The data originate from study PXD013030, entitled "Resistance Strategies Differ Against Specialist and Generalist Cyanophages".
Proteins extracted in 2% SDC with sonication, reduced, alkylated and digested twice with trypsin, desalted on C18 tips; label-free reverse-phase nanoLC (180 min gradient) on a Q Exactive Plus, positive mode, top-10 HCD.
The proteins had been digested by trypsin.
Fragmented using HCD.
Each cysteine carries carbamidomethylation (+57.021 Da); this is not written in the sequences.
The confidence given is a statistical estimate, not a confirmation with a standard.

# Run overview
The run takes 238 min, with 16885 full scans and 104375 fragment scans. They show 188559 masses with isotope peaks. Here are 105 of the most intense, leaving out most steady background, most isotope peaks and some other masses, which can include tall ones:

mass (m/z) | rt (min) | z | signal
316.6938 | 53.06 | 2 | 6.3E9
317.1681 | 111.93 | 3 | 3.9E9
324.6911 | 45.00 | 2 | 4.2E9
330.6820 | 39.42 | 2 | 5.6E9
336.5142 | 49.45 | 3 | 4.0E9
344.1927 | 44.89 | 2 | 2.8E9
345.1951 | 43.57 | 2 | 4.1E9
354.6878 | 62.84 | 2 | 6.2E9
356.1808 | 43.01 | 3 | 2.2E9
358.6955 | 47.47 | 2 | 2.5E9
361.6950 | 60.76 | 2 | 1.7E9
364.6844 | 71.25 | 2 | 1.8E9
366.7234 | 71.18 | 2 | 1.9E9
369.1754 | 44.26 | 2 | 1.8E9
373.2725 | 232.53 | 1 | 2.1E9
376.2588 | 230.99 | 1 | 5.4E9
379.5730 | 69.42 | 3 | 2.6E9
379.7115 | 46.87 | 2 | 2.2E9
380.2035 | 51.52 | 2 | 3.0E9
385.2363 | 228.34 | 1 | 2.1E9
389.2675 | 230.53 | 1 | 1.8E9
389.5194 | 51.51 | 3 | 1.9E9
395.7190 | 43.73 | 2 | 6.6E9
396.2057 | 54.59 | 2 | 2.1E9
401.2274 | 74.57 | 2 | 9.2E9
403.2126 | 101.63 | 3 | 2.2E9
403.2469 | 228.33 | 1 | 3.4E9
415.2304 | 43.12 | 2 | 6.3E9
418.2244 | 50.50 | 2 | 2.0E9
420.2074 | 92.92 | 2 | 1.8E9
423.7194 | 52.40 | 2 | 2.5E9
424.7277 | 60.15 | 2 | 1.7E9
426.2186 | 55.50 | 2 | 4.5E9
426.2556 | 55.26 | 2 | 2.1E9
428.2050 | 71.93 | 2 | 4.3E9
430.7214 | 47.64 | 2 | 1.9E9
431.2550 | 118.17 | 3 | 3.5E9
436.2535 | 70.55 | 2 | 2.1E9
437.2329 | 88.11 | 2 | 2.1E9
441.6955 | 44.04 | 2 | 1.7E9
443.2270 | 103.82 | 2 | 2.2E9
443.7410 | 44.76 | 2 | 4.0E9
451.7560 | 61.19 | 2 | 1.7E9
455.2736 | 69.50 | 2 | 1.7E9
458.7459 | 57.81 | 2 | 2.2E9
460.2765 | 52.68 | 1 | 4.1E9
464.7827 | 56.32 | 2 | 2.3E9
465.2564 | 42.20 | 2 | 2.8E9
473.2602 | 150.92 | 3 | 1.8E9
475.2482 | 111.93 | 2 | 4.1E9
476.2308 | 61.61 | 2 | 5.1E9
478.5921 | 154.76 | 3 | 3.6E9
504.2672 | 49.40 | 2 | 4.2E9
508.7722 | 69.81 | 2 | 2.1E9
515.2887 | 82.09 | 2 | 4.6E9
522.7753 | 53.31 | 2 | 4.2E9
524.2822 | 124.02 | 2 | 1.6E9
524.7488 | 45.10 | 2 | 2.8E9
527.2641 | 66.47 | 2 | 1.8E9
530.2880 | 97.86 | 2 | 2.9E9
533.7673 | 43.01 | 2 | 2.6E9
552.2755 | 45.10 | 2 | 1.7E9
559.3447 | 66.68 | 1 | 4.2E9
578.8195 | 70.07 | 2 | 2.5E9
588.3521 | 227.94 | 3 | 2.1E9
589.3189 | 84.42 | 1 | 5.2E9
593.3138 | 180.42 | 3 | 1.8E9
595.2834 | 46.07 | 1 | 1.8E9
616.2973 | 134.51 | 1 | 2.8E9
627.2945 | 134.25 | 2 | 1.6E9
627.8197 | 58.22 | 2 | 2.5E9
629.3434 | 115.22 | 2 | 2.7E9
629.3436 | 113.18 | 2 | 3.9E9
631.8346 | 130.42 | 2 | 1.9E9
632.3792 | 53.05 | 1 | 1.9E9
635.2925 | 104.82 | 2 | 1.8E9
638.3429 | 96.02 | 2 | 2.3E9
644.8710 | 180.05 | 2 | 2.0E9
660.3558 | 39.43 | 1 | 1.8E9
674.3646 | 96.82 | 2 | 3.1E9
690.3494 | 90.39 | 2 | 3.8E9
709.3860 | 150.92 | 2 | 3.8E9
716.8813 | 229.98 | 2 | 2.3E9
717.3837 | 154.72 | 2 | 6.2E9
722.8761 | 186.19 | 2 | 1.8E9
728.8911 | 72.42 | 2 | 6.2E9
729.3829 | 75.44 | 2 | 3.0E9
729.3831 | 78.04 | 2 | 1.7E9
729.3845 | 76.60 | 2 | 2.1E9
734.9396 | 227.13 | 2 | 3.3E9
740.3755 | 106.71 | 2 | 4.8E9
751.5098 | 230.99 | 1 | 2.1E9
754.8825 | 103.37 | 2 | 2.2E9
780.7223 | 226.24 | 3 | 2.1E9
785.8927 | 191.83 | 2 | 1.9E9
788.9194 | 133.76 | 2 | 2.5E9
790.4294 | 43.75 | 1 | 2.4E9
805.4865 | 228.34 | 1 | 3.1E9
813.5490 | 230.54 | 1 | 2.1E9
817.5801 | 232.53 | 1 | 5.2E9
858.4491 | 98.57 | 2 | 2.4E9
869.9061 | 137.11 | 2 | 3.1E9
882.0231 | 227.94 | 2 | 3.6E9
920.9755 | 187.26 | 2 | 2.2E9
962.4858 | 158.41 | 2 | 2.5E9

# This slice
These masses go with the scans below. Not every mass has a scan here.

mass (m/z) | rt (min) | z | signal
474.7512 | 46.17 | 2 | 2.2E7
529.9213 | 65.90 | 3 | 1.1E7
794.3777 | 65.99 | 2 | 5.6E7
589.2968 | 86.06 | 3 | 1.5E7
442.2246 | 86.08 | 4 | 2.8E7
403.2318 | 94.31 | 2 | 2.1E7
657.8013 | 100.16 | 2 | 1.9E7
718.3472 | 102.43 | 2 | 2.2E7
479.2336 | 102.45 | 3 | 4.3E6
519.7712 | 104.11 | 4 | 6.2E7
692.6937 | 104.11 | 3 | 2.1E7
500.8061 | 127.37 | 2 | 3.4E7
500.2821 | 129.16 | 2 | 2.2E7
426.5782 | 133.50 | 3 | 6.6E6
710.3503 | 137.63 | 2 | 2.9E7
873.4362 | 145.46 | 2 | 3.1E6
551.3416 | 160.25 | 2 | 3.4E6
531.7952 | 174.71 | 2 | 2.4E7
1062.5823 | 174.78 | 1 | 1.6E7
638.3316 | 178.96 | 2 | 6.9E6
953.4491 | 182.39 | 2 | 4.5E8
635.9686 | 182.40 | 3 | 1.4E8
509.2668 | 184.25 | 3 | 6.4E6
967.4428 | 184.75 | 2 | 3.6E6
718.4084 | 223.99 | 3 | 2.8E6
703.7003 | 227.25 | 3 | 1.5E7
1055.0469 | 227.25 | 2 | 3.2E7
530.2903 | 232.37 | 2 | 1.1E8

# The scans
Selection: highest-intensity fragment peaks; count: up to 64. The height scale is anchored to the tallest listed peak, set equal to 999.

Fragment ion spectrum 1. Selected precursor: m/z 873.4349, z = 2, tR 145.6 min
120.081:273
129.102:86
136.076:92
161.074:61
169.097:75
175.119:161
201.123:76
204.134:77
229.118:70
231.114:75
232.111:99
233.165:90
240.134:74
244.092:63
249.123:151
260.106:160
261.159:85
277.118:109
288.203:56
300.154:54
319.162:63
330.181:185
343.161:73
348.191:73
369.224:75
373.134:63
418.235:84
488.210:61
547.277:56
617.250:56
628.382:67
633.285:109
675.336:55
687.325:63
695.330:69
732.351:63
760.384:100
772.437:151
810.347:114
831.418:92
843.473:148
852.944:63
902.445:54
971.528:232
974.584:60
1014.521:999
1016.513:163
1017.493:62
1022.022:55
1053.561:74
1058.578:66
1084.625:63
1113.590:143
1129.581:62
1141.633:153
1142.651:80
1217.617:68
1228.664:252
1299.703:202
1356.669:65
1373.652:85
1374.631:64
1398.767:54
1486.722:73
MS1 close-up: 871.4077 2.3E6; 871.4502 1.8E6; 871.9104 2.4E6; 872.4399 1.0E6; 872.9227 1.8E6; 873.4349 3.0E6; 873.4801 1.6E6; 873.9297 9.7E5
Interpretation: LFENEVPEIQEGSVR (99%)
Ion assignments: 175.119 (y1); 418.235 (y4); 547.277 (y5); 675.336 (y6); 1014.521 (y9); 1113.590 (y10); 1356.669 (y12); 261.159 (b2); 633.285 (b5); 732.351 (b6); 233.165 (a2); 343.161 (int NEV); 373.134 (int ENE); 120.081 (imm(F))

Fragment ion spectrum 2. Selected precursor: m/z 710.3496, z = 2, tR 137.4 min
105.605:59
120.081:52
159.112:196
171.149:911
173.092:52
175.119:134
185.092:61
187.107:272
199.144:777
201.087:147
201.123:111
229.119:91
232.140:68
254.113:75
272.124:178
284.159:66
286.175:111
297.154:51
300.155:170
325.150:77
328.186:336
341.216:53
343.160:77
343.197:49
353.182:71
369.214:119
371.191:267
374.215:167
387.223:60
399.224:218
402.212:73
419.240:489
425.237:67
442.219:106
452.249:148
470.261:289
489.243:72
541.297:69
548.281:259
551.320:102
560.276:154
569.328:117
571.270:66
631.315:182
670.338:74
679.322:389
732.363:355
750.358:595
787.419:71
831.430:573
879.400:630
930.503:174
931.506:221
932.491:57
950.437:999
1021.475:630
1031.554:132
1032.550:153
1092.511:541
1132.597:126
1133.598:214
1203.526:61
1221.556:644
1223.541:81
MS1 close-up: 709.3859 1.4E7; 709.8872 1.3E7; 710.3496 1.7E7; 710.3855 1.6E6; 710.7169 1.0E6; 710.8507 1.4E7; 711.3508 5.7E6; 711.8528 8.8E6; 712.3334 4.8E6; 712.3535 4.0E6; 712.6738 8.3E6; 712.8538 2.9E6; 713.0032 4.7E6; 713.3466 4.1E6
Interpretation: VVEAAAEAMEPFR (99%)
Ion assignments: 175.119 (y1); 419.240 (y3); 548.281 (y4); 679.322 (y5); 750.358 (y6); 879.400 (y7); 950.437 (y8); 1021.475 (y9); 1092.511 (y10); 1221.556 (y11); 199.144 (b2); 328.186 (b3); 399.224 (b4); 470.261 (b5); 541.297 (b6); 670.338 (b7); 402.212 (y3-NH3); 452.249 (b5-H2O); 171.149 (a2); 173.092 (int EA-CO); 201.087 (int EA); 201.123 (int VE-CO); 229.119 (int VE); 254.113 (int EAA-H2O); 272.124 (int EAA); 300.155 (int VEA); 343.160 (int EAAA); 371.191 (int VEAA); 120.081 (imm(F))

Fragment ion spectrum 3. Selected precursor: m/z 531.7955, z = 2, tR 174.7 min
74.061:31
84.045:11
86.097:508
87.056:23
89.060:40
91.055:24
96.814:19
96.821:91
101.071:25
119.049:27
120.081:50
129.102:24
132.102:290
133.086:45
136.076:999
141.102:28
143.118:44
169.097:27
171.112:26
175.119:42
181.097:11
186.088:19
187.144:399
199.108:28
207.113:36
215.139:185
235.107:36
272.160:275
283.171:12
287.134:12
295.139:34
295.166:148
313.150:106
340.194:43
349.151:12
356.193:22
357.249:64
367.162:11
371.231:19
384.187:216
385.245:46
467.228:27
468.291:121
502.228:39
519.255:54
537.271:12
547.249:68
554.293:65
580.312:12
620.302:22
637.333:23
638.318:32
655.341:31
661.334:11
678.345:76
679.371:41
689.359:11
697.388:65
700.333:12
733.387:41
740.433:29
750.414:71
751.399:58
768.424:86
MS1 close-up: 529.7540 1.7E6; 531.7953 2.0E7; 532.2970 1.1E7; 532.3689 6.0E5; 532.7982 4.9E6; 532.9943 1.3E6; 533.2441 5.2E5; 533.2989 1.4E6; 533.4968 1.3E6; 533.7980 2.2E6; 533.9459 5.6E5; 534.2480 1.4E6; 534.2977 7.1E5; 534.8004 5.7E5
Interpretation: TLGLPTNAYI (99%)
Ion assignments: 132.102 (y1); 295.166 (y2); 678.345 (y6); 215.139 (b2); 272.160 (b3); 385.245 (b4); 697.388 (b7); 768.424 (b8); 679.371 (b7-H2O); 750.414 (b8-H2O); 751.399 (b8-NH3); 74.061 (a1); 187.144 (a2); 357.249 (a4); 740.433 (a8); 143.118 (int LG-CO); 171.112 (int LG); 181.097 (int PT-H2O); 186.088 (int NA); 199.108 (int PT); 207.113 (int AY-CO); 235.107 (int AY); 287.134 (int TNA); 295.139 (int PTN-H2O); 313.150 (int PTN); 349.151 (int NAY); 384.187 (int PTNA); 547.249 (int PTNAY); 86.097 (imm(L/I)); 87.056 (imm(N)); 136.076 (imm(Y))

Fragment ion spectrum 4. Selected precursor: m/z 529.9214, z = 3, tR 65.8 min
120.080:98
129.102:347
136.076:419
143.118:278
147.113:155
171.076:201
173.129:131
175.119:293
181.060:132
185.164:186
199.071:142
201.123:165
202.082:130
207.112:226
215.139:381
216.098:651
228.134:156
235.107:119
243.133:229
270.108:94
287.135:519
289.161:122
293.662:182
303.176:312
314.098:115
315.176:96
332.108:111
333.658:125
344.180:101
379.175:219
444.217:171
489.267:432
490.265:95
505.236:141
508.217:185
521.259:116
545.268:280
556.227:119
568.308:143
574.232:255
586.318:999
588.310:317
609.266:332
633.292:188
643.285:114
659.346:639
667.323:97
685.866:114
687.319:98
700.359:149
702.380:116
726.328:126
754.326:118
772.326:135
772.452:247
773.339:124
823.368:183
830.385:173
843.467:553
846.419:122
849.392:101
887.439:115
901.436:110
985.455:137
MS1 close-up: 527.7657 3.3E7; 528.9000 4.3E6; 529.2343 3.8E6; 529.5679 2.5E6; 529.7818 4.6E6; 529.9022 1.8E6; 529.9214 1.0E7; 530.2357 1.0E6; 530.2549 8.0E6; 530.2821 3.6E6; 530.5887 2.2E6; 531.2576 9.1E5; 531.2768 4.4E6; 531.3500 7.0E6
Interpretation: IEDSEISNNPPGSTK (99%)
Ion assignments: 147.113 (y1); 489.267 (y5); 586.318 (y6); 293.662 (y6^2); 700.359 (y7); 901.436 (y9); 243.133 (b2); 574.232 (b5); 687.319 (b6); 129.102 (y1-H2O); 568.308 (y6-H2O); 556.227 (b5-H2O); 215.139 (a2); 314.098 (int EDS-H2O); 332.108 (int EDS)

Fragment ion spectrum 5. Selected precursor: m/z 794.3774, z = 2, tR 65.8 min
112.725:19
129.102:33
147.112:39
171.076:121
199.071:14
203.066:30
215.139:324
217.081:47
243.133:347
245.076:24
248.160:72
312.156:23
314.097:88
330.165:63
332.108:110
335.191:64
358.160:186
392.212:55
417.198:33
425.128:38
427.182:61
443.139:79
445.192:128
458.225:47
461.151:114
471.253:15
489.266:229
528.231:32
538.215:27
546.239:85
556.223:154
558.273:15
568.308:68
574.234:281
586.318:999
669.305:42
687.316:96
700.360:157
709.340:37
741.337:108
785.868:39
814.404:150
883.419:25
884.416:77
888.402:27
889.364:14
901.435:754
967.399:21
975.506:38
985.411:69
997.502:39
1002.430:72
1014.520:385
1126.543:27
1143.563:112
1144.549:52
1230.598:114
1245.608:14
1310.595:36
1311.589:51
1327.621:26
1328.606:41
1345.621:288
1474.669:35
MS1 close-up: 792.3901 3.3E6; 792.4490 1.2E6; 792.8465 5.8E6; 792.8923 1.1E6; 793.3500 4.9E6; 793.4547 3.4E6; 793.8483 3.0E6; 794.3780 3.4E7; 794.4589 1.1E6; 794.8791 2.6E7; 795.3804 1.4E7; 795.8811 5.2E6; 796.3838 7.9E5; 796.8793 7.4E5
Same neutral mass as scan 4, at another charge and at about the same time. Shared peaks include scan 4's b2, b5, b6, y1, y5, y6, y7 and y9.
Interpretation: IEDSEISNNPPGSTK (99%)
Ion assignments: 147.112 (y1); 248.160 (y2); 335.191 (y3); 392.212 (y4); 489.266 (y5); 586.318 (y6); 700.360 (y7); 814.404 (y8); 901.435 (y9); 1014.520 (y10); 1143.563 (y11); 1230.598 (y12); 1345.621 (y13); 1474.669 (y14); 243.133 (b2); 358.160 (b3); 445.192 (b4); 574.234 (b5); 687.316 (b6); 1002.430 (b9); 129.102 (y1-H2O); 471.253 (y5-H2O); 568.308 (y6-H2O); 883.419 (y9-H2O); 884.416 (y9-NH3); 997.502 (y10-NH3); 1126.543 (y11-NH3); 1327.621 (y13-H2O); 427.182 (b4-H2O); 556.223 (b5-H2O); 669.305 (b6-H2O); 985.411 (b9-NH3); 215.139 (a2); 330.165 (a3); 417.198 (a4); 546.239 (a5); 785.868 (p-NH3^2); 199.071 (int SE-H2O); 203.066 (int DS); 217.081 (int SE); 245.076 (int ED); 314.097 (int EDS-H2O); 332.108 (int EDS); 461.151 (int EDSE)

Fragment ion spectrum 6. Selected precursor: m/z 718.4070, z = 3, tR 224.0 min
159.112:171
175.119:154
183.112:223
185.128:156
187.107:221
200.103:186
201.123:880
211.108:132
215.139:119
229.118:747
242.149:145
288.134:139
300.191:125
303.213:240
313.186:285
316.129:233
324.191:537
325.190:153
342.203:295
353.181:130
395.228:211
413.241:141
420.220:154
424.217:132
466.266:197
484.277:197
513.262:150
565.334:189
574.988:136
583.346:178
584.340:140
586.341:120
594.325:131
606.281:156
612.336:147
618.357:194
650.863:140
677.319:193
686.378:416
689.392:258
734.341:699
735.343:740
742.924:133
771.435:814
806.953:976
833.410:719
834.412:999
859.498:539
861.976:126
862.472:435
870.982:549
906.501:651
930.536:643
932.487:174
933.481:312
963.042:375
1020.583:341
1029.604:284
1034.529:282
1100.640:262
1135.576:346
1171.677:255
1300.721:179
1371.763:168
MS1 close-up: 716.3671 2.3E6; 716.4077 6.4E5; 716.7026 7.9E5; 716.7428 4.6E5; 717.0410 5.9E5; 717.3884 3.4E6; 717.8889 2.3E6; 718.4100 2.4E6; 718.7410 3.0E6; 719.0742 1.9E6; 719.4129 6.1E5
Interpretation: EVLAQAGLAEAAVAGLASIDRK (90%)
Ion assignments: 303.213 (y2); 618.357 (y5); 689.392 (y6); 859.498 (y8); 930.536 (y9); 1029.604 (y10); 1100.640 (y11); 1171.677 (y12); 586.341 (y12^2); 1300.721 (y13); 650.863 (y13^2); 1371.763 (y14); 686.378 (y14^2); 742.924 (y15^2); 771.435 (y16^2); 806.953 (y17^2); 870.982 (y18^2); 906.501 (y19^2); 963.042 (y20^2); 229.118 (b2); 342.203 (b3); 413.241 (b4); 612.336 (b6); 861.976 (y18-H2O^2); 862.472 (y18-NH3^2); 211.108 (b2-H2O); 324.191 (b3-H2O); 395.228 (b4-H2O); 594.325 (b6-H2O); 201.123 (a2); 584.340 (a6); 185.128 (int LA); 200.103 (int AQ); 242.149 (int AGL); 313.186 (int LAQ)
Further peaks fit a co-eluting peptide: SVITTVVGAADSASR (2+), giving 175.119 (y1); 187.107 (b2); 300.191 (b3); 420.220 (y4); 606.281 (y6); 677.319 (y7); 734.341 (y8); 833.410 (y9)

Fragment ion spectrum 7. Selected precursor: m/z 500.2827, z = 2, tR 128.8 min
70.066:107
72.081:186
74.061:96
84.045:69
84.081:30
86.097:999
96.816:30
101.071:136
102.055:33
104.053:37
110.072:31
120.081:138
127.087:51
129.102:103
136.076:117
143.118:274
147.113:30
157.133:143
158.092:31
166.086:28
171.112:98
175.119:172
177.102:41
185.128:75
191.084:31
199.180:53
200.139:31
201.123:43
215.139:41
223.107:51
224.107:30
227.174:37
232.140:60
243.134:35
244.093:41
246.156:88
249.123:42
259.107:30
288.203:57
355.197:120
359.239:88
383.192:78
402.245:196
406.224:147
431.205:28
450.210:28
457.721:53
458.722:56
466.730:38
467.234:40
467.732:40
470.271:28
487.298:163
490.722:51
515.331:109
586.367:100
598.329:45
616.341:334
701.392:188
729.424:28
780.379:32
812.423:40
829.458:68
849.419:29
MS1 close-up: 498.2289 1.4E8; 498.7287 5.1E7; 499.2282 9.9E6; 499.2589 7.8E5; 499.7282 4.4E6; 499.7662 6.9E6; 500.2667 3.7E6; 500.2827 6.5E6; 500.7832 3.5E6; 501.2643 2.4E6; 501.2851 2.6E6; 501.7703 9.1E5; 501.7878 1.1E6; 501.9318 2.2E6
Interpretation: GLQDALGLGR (99%)
Ion assignments: 175.119 (y1); 232.140 (y2); 402.245 (y4); 515.331 (y5); 586.367 (y6); 701.392 (y7); 829.458 (y8); 171.112 (b2); 158.092 (y1-NH3); 812.423 (y8-NH3); 406.224 (y8-H2O^2); 143.118 (a2); 157.133 (int AL-CO); 185.128 (int AL); 244.093 (int QD); 84.045 (imm(Q-NH3)); 86.097 (imm(L/I)); 101.071 (imm(Q))

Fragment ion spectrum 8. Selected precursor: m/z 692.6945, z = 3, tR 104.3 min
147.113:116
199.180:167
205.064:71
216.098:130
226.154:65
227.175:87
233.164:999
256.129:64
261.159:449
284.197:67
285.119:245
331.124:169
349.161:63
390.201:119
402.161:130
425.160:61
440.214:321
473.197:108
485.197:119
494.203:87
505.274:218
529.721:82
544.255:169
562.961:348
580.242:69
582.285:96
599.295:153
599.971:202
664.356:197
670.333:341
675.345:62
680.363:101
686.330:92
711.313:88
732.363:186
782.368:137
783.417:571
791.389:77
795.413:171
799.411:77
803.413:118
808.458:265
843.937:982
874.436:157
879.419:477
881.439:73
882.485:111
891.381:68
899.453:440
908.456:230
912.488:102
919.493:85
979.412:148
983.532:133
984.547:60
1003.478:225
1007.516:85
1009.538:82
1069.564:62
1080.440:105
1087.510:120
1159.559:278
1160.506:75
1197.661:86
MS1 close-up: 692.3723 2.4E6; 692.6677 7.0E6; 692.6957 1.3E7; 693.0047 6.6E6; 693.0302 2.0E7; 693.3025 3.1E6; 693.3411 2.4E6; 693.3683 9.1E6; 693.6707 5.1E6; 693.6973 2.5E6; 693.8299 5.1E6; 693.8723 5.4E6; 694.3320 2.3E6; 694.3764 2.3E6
Interpretation: FIEPPKLEDKPAESGGYAK (90%)
Ion assignments: 147.113 (y1); 582.285 (y6); 782.368 (y8); 879.419 (y9); 440.214 (y9^2); 1007.516 (y10); 795.413 (y15^2); 843.937 (y16^2); 562.961 (y16^3); 908.456 (y17^2); 261.159 (b2); 390.201 (b3); 1069.564 (b9); 1197.661 (b10); 899.453 (y17-H2O^2); 808.458 (b7-NH3); 233.164 (a2); 226.154 (int PK); 331.124 (int ESGG); 680.363 (int PPKLED)

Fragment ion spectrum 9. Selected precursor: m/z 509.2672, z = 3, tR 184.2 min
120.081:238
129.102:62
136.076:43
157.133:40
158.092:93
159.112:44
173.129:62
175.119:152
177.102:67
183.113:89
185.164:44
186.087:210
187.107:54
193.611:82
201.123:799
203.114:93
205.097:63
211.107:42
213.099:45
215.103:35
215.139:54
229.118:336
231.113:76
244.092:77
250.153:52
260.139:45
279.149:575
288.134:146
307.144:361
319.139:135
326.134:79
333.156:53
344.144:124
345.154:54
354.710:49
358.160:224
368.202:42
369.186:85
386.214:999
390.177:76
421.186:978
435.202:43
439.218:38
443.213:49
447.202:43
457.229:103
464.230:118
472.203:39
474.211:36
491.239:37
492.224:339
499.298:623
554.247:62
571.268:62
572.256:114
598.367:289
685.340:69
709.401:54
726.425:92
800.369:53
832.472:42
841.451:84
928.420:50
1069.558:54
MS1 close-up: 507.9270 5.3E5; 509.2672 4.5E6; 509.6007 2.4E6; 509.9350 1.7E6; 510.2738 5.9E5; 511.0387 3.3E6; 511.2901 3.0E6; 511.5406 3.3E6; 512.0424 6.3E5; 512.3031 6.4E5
Interpretation: DLEVDLDQVLPNR (99%)
Ion assignments: 175.119 (y1); 386.214 (y3); 193.611 (y3^2); 499.298 (y4); 250.153 (y4^2); 598.367 (y5); 726.425 (y6); 841.451 (y7); 1069.558 (y9); 229.118 (b2); 358.160 (b3); 457.229 (b4); 572.256 (b5); 685.340 (b6); 800.369 (b7); 928.420 (b8); 158.092 (y1-NH3); 368.202 (y3-H2O); 369.186 (y3-NH3); 709.401 (y6-NH3); 211.107 (b2-H2O); 439.218 (b4-H2O); 554.247 (b5-H2O); 201.123 (a2); 187.107 (int VD-CO); 215.103 (int VD); 244.092 (int DQ); 326.134 (int EVD-H2O); 344.144 (int EVD); 443.213 (int VDLD); 472.203 (int DLDQ)

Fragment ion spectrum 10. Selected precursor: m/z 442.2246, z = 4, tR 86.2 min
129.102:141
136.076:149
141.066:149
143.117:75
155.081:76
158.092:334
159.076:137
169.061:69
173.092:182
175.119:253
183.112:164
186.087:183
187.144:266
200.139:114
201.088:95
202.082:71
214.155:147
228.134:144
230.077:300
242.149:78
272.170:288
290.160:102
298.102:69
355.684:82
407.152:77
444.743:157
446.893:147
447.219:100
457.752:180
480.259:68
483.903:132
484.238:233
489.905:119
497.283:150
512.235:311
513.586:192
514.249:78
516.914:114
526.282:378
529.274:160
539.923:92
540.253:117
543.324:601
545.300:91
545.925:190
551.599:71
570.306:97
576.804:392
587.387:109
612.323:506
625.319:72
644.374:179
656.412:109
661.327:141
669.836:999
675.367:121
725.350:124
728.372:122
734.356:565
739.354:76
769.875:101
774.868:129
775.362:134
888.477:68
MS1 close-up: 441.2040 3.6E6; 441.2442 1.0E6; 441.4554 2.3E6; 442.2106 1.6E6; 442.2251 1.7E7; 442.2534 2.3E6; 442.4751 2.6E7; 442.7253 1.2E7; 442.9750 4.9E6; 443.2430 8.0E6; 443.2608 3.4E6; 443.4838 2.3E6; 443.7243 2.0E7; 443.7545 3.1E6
Interpretation: INAEDATHNFRPAPGR (98%)
Ion assignments: 175.119 (y1); 497.283 (y5); 457.752 (y8^2); 526.282 (y9^2); 576.804 (y10^2); 612.323 (y11^2); 669.836 (y12^2); 446.893 (y12^3); 734.356 (y13^2); 489.905 (y13^3); 769.875 (y14^2); 513.586 (y14^3); 551.599 (y15^3); 228.134 (b2); 158.092 (y1-NH3); 480.259 (y5-NH3); 661.327 (y12-NH3^2); 725.350 (y13-H2O^2); 200.139 (a2); 155.081 (int PG); 173.092 (int AT); 186.087 (int NA); 201.088 (int AE)

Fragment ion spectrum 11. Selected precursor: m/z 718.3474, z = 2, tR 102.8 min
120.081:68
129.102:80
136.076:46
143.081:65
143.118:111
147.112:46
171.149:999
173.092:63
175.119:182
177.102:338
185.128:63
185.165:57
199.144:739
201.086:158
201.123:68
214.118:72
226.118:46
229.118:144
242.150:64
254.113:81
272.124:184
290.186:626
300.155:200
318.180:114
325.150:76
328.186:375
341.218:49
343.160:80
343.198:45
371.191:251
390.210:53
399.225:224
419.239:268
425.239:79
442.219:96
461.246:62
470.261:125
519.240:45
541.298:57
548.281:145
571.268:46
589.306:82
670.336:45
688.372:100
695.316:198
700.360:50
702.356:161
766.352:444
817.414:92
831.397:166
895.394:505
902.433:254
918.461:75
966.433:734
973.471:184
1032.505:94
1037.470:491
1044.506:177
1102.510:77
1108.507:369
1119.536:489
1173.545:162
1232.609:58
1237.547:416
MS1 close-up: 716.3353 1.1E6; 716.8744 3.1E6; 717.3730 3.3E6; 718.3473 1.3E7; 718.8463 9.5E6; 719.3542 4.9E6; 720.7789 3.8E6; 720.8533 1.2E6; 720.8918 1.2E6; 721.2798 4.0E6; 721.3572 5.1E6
Relative to scan 2, this peptide measures about 16.00 Da heavier. The peaks in common include scan 2's b3, b4, b5, b6, b7, y1, y3 and y4. Shifted by that mass: scan 2's y5 to 695.316, y6 to 766.352, y7 to 895.394, y8 to 966.433, y9 to 1037.470.
Interpretation: VVEAAAEAM(+15.99)EPFR (99%)
Ion assignments: 175.119 (y1); 419.239 (y3); 548.281 (y4); 695.316 (y5); 766.352 (y6); 895.394 (y7); 966.433 (y8); 1037.470 (y9); 519.240 (y9^2); 1108.507 (y10); 1237.547 (y11); 199.144 (b2); 328.186 (b3); 399.225 (b4); 470.261 (b5); 541.298 (b6); 670.336 (b7); 702.356 (y6-CH4SO); 831.397 (y7-CH4SO); 902.433 (y8-CH4SO); 973.471 (y9-CH4SO); 1044.506 (y10-CH4SO); 1173.545 (y11-CH4SO); 171.149 (a2); 143.081 (int AA); 173.092 (int EA-CO); 201.086 (int EA); 201.123 (int VE-CO); 214.118 (int AAA); 229.118 (int VE); 254.113 (int EAA-H2O); 272.124 (int EAA); 300.155 (int VEA); 343.160 (int EAAA); 371.191 (int VEAA); 120.081 (imm(F))

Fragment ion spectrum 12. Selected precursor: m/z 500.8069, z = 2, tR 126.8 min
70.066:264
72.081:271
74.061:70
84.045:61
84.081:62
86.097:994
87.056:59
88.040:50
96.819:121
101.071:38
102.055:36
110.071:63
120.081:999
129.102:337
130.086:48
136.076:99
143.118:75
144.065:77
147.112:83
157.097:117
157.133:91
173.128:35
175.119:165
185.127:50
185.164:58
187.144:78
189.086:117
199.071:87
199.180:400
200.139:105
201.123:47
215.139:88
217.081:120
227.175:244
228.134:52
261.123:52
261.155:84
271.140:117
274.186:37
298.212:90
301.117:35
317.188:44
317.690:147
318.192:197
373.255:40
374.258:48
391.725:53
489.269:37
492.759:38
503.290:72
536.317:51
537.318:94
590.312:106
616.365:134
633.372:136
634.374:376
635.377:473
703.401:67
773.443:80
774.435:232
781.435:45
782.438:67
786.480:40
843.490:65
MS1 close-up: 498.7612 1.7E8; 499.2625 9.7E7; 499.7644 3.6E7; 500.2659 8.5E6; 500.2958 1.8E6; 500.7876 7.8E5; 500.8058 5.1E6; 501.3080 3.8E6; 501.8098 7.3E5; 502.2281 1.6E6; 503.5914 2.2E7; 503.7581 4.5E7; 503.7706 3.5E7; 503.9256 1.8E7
Interpretation: LLAITLDNK (99%)
Ion assignments: 147.112 (y1); 261.155 (y2); 489.269 (y4); 590.312 (y5); 703.401 (y6); 774.435 (y7); 227.175 (b2); 298.212 (b3); 129.102 (y1-H2O); 130.086 (y1-NH3); 199.180 (a2); 74.061 (imm(T)); 84.081 (imm(K-NH3)); 86.097 (imm(L/I)); 87.056 (imm(N)); 88.040 (imm(D))

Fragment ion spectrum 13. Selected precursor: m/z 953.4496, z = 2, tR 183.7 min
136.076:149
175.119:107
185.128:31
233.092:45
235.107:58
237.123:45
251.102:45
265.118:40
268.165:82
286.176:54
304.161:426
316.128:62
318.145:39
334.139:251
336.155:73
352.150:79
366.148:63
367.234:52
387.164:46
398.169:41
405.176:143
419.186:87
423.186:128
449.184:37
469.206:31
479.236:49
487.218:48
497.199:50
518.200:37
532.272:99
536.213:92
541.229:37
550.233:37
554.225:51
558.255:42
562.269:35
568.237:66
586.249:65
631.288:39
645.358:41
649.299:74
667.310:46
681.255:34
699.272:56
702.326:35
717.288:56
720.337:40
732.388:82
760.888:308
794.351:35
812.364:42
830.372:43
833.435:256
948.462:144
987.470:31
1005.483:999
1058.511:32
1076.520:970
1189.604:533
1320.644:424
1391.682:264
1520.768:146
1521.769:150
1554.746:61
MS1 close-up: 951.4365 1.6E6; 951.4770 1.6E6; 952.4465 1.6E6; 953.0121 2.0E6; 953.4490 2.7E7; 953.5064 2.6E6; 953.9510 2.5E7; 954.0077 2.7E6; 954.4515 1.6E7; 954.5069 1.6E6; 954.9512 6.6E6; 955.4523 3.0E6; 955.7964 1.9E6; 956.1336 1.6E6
Interpretation: YSTYAMLAGDTSILDER (99%)
Ion assignments: 175.119 (y1); 304.161 (y2); 419.186 (y3); 532.272 (y4); 645.358 (y5); 732.388 (y6); 833.435 (y7); 948.462 (y8); 1005.483 (y9); 1076.520 (y10); 1189.604 (y11); 1320.644 (y12); 1391.682 (y13); 1554.746 (y14); 251.102 (b2); 352.150 (b3); 586.249 (b5); 717.288 (b6); 830.372 (b7); 987.470 (y9-H2O); 1058.511 (y10-H2O); 233.092 (b2-H2O); 334.139 (b3-H2O); 497.199 (b4-H2O); 568.237 (b5-H2O); 812.364 (b7-H2O); 558.255 (a5); 185.128 (int LA); 235.107 (int YA); 237.123 (int TY-CO); 265.118 (int TY); 318.145 (int TYA-H2O); 336.155 (int TYA); 366.148 (int YAM); 423.186 (int STYA); 136.076 (imm(Y))

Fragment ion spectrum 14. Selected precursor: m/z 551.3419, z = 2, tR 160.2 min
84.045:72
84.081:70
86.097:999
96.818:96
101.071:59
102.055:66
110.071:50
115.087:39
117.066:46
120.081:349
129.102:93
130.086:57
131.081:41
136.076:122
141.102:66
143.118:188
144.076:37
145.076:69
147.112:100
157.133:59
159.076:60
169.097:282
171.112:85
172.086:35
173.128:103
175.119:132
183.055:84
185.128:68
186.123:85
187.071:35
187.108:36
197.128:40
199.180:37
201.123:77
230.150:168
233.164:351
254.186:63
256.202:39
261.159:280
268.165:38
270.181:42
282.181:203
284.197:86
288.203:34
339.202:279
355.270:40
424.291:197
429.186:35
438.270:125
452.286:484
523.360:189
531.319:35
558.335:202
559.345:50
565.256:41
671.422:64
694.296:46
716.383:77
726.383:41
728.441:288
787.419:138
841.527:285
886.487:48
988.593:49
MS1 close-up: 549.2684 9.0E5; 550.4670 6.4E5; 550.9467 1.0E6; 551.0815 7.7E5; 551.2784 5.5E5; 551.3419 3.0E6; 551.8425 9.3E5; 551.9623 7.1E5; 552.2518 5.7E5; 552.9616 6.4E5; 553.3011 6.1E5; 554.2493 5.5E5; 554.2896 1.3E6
Interpretation: IFLGLGVVQR (99%)
Ion assignments: 175.119 (y1); 558.335 (y5); 671.422 (y6); 728.441 (y7); 841.527 (y8); 988.593 (y9); 261.159 (b2); 233.164 (a2); 270.181 (int LGV); 284.197 (int LGL); 84.045 (imm(Q-NH3)); 86.097 (imm(L/I)); 101.071 (imm(Q)); 120.081 (imm(F))

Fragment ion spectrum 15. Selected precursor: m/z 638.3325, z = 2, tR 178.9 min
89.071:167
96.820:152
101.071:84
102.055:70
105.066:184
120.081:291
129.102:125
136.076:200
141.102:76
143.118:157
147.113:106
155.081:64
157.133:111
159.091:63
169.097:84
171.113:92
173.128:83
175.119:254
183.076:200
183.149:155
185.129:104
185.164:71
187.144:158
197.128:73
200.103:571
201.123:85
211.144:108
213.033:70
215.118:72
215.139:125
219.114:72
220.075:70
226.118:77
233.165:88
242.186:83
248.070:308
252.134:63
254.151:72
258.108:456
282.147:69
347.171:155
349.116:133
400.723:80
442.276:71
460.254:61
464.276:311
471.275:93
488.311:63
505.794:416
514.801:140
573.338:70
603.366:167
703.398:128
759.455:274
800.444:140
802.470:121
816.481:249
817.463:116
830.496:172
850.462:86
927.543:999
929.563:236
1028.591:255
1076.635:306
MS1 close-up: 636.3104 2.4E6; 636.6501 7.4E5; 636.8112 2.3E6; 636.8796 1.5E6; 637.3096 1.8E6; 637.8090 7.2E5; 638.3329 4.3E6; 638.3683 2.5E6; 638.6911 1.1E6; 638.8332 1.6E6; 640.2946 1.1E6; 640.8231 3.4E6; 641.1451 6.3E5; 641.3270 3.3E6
Interpretation: SCTPAGVMALLR (99%)
Ion assignments: 175.119 (y1); 603.366 (y5); 759.455 (y7); 830.496 (y8); 927.543 (y9); 464.276 (y9^2); 1028.591 (y10); 514.801 (y10^2); 248.070 (b2); 349.116 (b3); 505.794 (y10-H2O^2); 220.075 (a2); 226.118 (int PAG)

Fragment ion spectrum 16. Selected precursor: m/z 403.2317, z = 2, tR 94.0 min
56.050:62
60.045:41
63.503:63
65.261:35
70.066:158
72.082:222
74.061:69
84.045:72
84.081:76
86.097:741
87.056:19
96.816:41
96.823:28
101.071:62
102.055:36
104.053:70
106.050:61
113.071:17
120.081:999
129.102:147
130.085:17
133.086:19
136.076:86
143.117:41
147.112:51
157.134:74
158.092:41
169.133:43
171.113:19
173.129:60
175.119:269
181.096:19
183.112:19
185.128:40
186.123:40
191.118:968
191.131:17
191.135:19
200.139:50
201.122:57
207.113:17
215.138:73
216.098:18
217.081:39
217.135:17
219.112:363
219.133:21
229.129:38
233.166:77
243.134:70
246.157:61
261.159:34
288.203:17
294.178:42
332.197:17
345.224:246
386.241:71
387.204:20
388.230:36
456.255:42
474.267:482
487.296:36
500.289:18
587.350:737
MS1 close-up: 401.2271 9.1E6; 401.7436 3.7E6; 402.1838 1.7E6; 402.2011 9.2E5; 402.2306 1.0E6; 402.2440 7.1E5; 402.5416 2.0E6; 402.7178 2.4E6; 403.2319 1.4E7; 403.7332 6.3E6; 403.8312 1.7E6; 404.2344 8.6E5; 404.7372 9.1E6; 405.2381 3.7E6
Interpretation: AFLADLR (70%); or something else (30%)
Ion assignments: 175.119 (y1); 288.203 (y2); 474.267 (y4); 587.350 (y5); 294.178 (y5^2); 219.112 (b2); 332.197 (b3); 158.092 (y1-NH3); 456.255 (y4-H2O); 191.118 (a2); 157.134 (int LA-CO); 185.128 (int LA); 233.166 (int FL-CO); 261.159 (int FL); 86.097 (imm(L/I)); 120.081 (imm(F))

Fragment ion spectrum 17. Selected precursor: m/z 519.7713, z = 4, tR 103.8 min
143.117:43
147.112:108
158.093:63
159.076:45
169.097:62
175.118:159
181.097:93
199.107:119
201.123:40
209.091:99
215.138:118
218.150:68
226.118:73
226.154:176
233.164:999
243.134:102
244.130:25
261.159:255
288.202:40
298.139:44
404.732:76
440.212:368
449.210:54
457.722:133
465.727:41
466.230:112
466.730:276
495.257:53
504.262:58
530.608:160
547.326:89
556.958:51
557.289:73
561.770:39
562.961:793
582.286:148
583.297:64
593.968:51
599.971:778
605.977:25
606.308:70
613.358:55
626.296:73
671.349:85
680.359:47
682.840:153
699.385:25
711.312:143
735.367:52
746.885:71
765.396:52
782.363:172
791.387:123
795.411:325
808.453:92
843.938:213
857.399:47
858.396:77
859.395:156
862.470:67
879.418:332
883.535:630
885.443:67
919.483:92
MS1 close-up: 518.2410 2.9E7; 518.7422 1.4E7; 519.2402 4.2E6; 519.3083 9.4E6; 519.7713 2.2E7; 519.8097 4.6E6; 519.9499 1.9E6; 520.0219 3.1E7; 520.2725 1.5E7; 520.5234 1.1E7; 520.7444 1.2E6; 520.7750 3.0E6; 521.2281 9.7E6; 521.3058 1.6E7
The same neutral mass as scan 8, at another charge. Recurring here: scan 8's y1, y6, y8, y9, y9^2, y15^2, y16^2 and y16^3.
Interpretation: FIEPPKLEDKPAESGGYAK (99%)
Ion assignments: 147.112 (y1); 218.150 (y2); 495.257 (y5); 582.286 (y6); 782.363 (y8); 879.418 (y9); 440.212 (y9^2); 504.262 (y10^2); 561.770 (y11^2); 626.296 (y12^2); 682.840 (y13^2); 746.885 (y14^2); 795.411 (y15^2); 530.608 (y15^3); 843.938 (y16^2); 562.961 (y16^3); 605.977 (y17^3); 261.159 (b2); 201.123 (y2-NH3); 808.453 (b7-NH3); 404.732 (b7-NH3^2); 233.164 (a2); 169.097 (int PA); 215.138 (int IE-CO); 226.154 (int PK); 243.134 (int IE); 244.130 (int DK); 298.139 (int PAE); 680.359 (int PPKLED)

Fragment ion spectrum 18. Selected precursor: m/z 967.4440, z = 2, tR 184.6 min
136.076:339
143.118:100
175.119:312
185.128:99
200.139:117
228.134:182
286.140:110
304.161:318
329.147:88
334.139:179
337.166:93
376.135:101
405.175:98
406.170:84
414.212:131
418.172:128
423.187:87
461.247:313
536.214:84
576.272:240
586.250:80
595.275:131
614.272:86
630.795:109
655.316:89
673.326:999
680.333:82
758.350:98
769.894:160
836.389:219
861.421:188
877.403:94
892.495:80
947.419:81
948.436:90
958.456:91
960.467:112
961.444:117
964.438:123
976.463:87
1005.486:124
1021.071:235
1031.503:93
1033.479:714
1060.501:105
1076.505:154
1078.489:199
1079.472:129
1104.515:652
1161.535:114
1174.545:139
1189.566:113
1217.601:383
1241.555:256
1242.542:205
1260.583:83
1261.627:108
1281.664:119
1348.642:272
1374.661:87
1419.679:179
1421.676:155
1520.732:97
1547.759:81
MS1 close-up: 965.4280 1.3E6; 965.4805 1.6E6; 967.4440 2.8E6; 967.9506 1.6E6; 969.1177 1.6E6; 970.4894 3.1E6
Against scan 13, this peptide measures about 27.99 Da heavier. Recurring here: that scan's b5, y1 and y2. Moved by the same mass: scan 13's y8 to 976.463, y9 to 1033.479, y10 to 1104.515, y11 to 1217.601, y12 to 1348.642.
Interpretation: YSTYAMLAGDTS(+27.99)ILDER (55%); or YSTYAMLAGDT(+27.99)SILDER (35%); or something else (10%)
These differ only in where the modification sits.
Ion assignments, taking the likeliest candidate: 175.119 (y1); 304.161 (y2); 976.463 (y8); 1033.479 (y9); 1104.515 (y10); 1217.601 (y11); 1348.642 (y12); 1419.679 (y13); 586.250 (b5); 877.403 (y16-NH3^2); 334.139 (b3-H2O); 423.187 (int STYA); 136.076 (imm(Y))

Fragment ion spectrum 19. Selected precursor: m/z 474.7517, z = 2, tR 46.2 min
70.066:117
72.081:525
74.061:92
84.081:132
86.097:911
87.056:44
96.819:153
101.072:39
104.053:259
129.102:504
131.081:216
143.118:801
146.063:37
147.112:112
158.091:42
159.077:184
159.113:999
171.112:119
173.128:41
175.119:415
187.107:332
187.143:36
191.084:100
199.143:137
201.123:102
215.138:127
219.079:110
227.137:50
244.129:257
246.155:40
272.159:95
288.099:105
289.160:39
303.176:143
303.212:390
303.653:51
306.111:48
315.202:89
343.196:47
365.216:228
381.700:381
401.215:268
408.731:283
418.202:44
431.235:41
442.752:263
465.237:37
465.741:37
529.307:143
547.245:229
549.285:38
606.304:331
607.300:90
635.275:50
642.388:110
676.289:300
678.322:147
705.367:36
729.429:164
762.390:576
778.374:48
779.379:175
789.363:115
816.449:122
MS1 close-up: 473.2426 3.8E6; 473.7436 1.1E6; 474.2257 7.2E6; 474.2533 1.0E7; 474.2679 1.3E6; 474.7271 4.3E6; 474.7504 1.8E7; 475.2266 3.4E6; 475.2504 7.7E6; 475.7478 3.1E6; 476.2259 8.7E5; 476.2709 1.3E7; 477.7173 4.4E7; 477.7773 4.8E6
Interpretation: SVGVMGDKR (98%)
Ion assignments: 175.119 (y1); 303.212 (y2); 606.304 (y5); 303.653 (y5^2); 705.367 (y6); 762.390 (y7); 381.700 (y7^2); 431.235 (y8^2); 187.107 (b2); 244.129 (b3); 343.196 (b4); 158.091 (y1-NH3); 401.215 (y3-NH3); 159.113 (a2); 315.202 (a4); 465.741 (p-H2O^2); 72.081 (imm(V)); 84.081 (imm(K-NH3)); 104.053 (imm(M))

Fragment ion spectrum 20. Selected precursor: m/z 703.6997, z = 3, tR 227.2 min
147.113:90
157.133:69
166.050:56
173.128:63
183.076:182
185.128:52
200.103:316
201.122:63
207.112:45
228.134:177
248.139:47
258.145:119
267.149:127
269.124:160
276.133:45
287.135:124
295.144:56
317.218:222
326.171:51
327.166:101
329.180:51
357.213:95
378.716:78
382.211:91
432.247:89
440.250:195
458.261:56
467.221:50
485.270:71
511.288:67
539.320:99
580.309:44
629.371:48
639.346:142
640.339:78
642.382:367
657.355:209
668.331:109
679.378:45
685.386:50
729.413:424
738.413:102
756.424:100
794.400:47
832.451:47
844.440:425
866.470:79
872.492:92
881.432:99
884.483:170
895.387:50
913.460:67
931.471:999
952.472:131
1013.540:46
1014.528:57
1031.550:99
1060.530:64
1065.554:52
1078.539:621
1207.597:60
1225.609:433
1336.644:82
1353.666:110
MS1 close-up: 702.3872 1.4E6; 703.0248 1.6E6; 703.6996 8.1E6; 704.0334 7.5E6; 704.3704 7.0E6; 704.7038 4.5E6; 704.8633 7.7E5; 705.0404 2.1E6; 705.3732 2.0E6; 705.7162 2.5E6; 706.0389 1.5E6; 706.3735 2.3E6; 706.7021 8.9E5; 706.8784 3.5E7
Interpretation: AQSISGLVQFFSDSPLDGLK (99%)
Ion assignments: 147.113 (y1); 317.218 (y3); 432.247 (y4); 642.382 (y6); 729.413 (y7); 844.440 (y8); 931.471 (y9); 1078.539 (y10); 1225.609 (y11); 1353.666 (y12); 200.103 (b2); 287.135 (b3); 657.355 (b7); 756.424 (b8); 884.483 (b9); 1031.550 (b10); 913.460 (y9-H2O); 1060.530 (y10-H2O); 1207.597 (y11-H2O); 1336.644 (y12-NH3); 668.331 (y12-H2O^2); 183.076 (b2-NH3); 269.124 (b3-H2O); 382.211 (b4-H2O); 639.346 (b7-H2O); 738.413 (b8-H2O); 866.470 (b9-H2O); 1013.540 (b10-H2O); 1014.528 (b10-NH3); 173.128 (int SI-CO); 201.122 (int SI); 228.134 (int VQ); 248.139 (int QF-CO); 258.145 (int ISG); 267.149 (int FF-CO); 276.133 (int QF); 295.144 (int FF); 326.171 (int PLD); 329.180 (int QSI); 357.213 (int SGLV)

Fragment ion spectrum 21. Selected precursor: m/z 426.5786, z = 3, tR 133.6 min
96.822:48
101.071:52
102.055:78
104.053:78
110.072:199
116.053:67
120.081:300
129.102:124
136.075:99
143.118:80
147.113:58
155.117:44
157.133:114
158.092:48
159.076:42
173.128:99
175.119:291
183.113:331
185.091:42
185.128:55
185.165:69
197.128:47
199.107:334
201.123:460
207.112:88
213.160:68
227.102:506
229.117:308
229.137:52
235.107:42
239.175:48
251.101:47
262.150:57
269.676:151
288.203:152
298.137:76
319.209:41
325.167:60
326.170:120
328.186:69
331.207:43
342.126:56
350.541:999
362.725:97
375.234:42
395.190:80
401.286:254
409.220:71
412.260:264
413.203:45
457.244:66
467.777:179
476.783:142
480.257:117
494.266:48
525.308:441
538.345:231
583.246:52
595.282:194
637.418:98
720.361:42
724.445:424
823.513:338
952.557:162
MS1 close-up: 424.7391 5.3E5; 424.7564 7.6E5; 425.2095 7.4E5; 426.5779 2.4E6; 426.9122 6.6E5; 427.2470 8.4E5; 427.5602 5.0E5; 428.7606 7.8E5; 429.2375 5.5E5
Interpretation: LDPEVSVHLLR (99%)
Ion assignments: 175.119 (y1); 288.203 (y2); 401.286 (y3); 538.345 (y4); 269.676 (y4^2); 637.418 (y5); 319.209 (y5^2); 724.445 (y6); 362.725 (y6^2); 823.513 (y7); 412.260 (y7^2); 952.557 (y8); 476.783 (y8^2); 525.308 (y9^2); 350.541 (y9^3); 229.117 (b2); 326.170 (b3); 158.092 (y1-NH3); 467.777 (y8-H2O^2); 201.123 (a2); 199.107 (int PE-CO); 227.102 (int PE); 413.203 (int PEVS); 102.055 (imm(E)); 110.072 (imm(H))

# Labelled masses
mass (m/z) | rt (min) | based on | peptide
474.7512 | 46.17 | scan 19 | SVGVMGDKR
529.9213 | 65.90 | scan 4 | IEDSEISNNPPGSTK
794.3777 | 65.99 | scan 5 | IEDSEISNNPPGSTK
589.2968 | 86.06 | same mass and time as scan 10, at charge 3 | INAEDATHNFRPAPGR
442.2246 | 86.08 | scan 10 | INAEDATHNFRPAPGR
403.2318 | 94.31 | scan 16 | AFLADLR (uncertain)
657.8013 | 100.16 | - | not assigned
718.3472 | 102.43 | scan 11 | VVEAAAEAM(+15.99)EPFR
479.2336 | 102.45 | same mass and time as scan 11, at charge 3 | VVEAAAEAM(+15.99)EPFR
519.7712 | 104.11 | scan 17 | FIEPPKLEDKPAESGGYAK
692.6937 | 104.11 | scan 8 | FIEPPKLEDKPAESGGYAK
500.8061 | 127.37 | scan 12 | LLAITLDNK
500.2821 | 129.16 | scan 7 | GLQDALGLGR
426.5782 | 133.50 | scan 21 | LDPEVSVHLLR
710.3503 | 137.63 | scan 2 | VVEAAAEAMEPFR
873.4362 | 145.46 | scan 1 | LFENEVPEIQEGSVR
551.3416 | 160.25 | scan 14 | IFLGLGVVQR
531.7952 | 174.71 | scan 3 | TLGLPTNAYI
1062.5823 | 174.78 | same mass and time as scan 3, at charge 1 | TLGLPTNAYI
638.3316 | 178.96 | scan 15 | SCTPAGVMALLR
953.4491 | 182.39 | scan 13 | YSTYAMLAGDTSILDER
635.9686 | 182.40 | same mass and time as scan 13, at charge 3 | YSTYAMLAGDTSILDER
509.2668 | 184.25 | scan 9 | DLEVDLDQVLPNR
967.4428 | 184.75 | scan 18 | YSTYAMLAGDTS(+27.99)ILDER (site uncertain)
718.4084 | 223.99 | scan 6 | EVLAQAGLAEAAVAGLASIDRK
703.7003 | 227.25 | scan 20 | AQSISGLVQFFSDSPLDGLK
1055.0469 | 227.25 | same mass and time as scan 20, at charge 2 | AQSISGLVQFFSDSPLDGLK
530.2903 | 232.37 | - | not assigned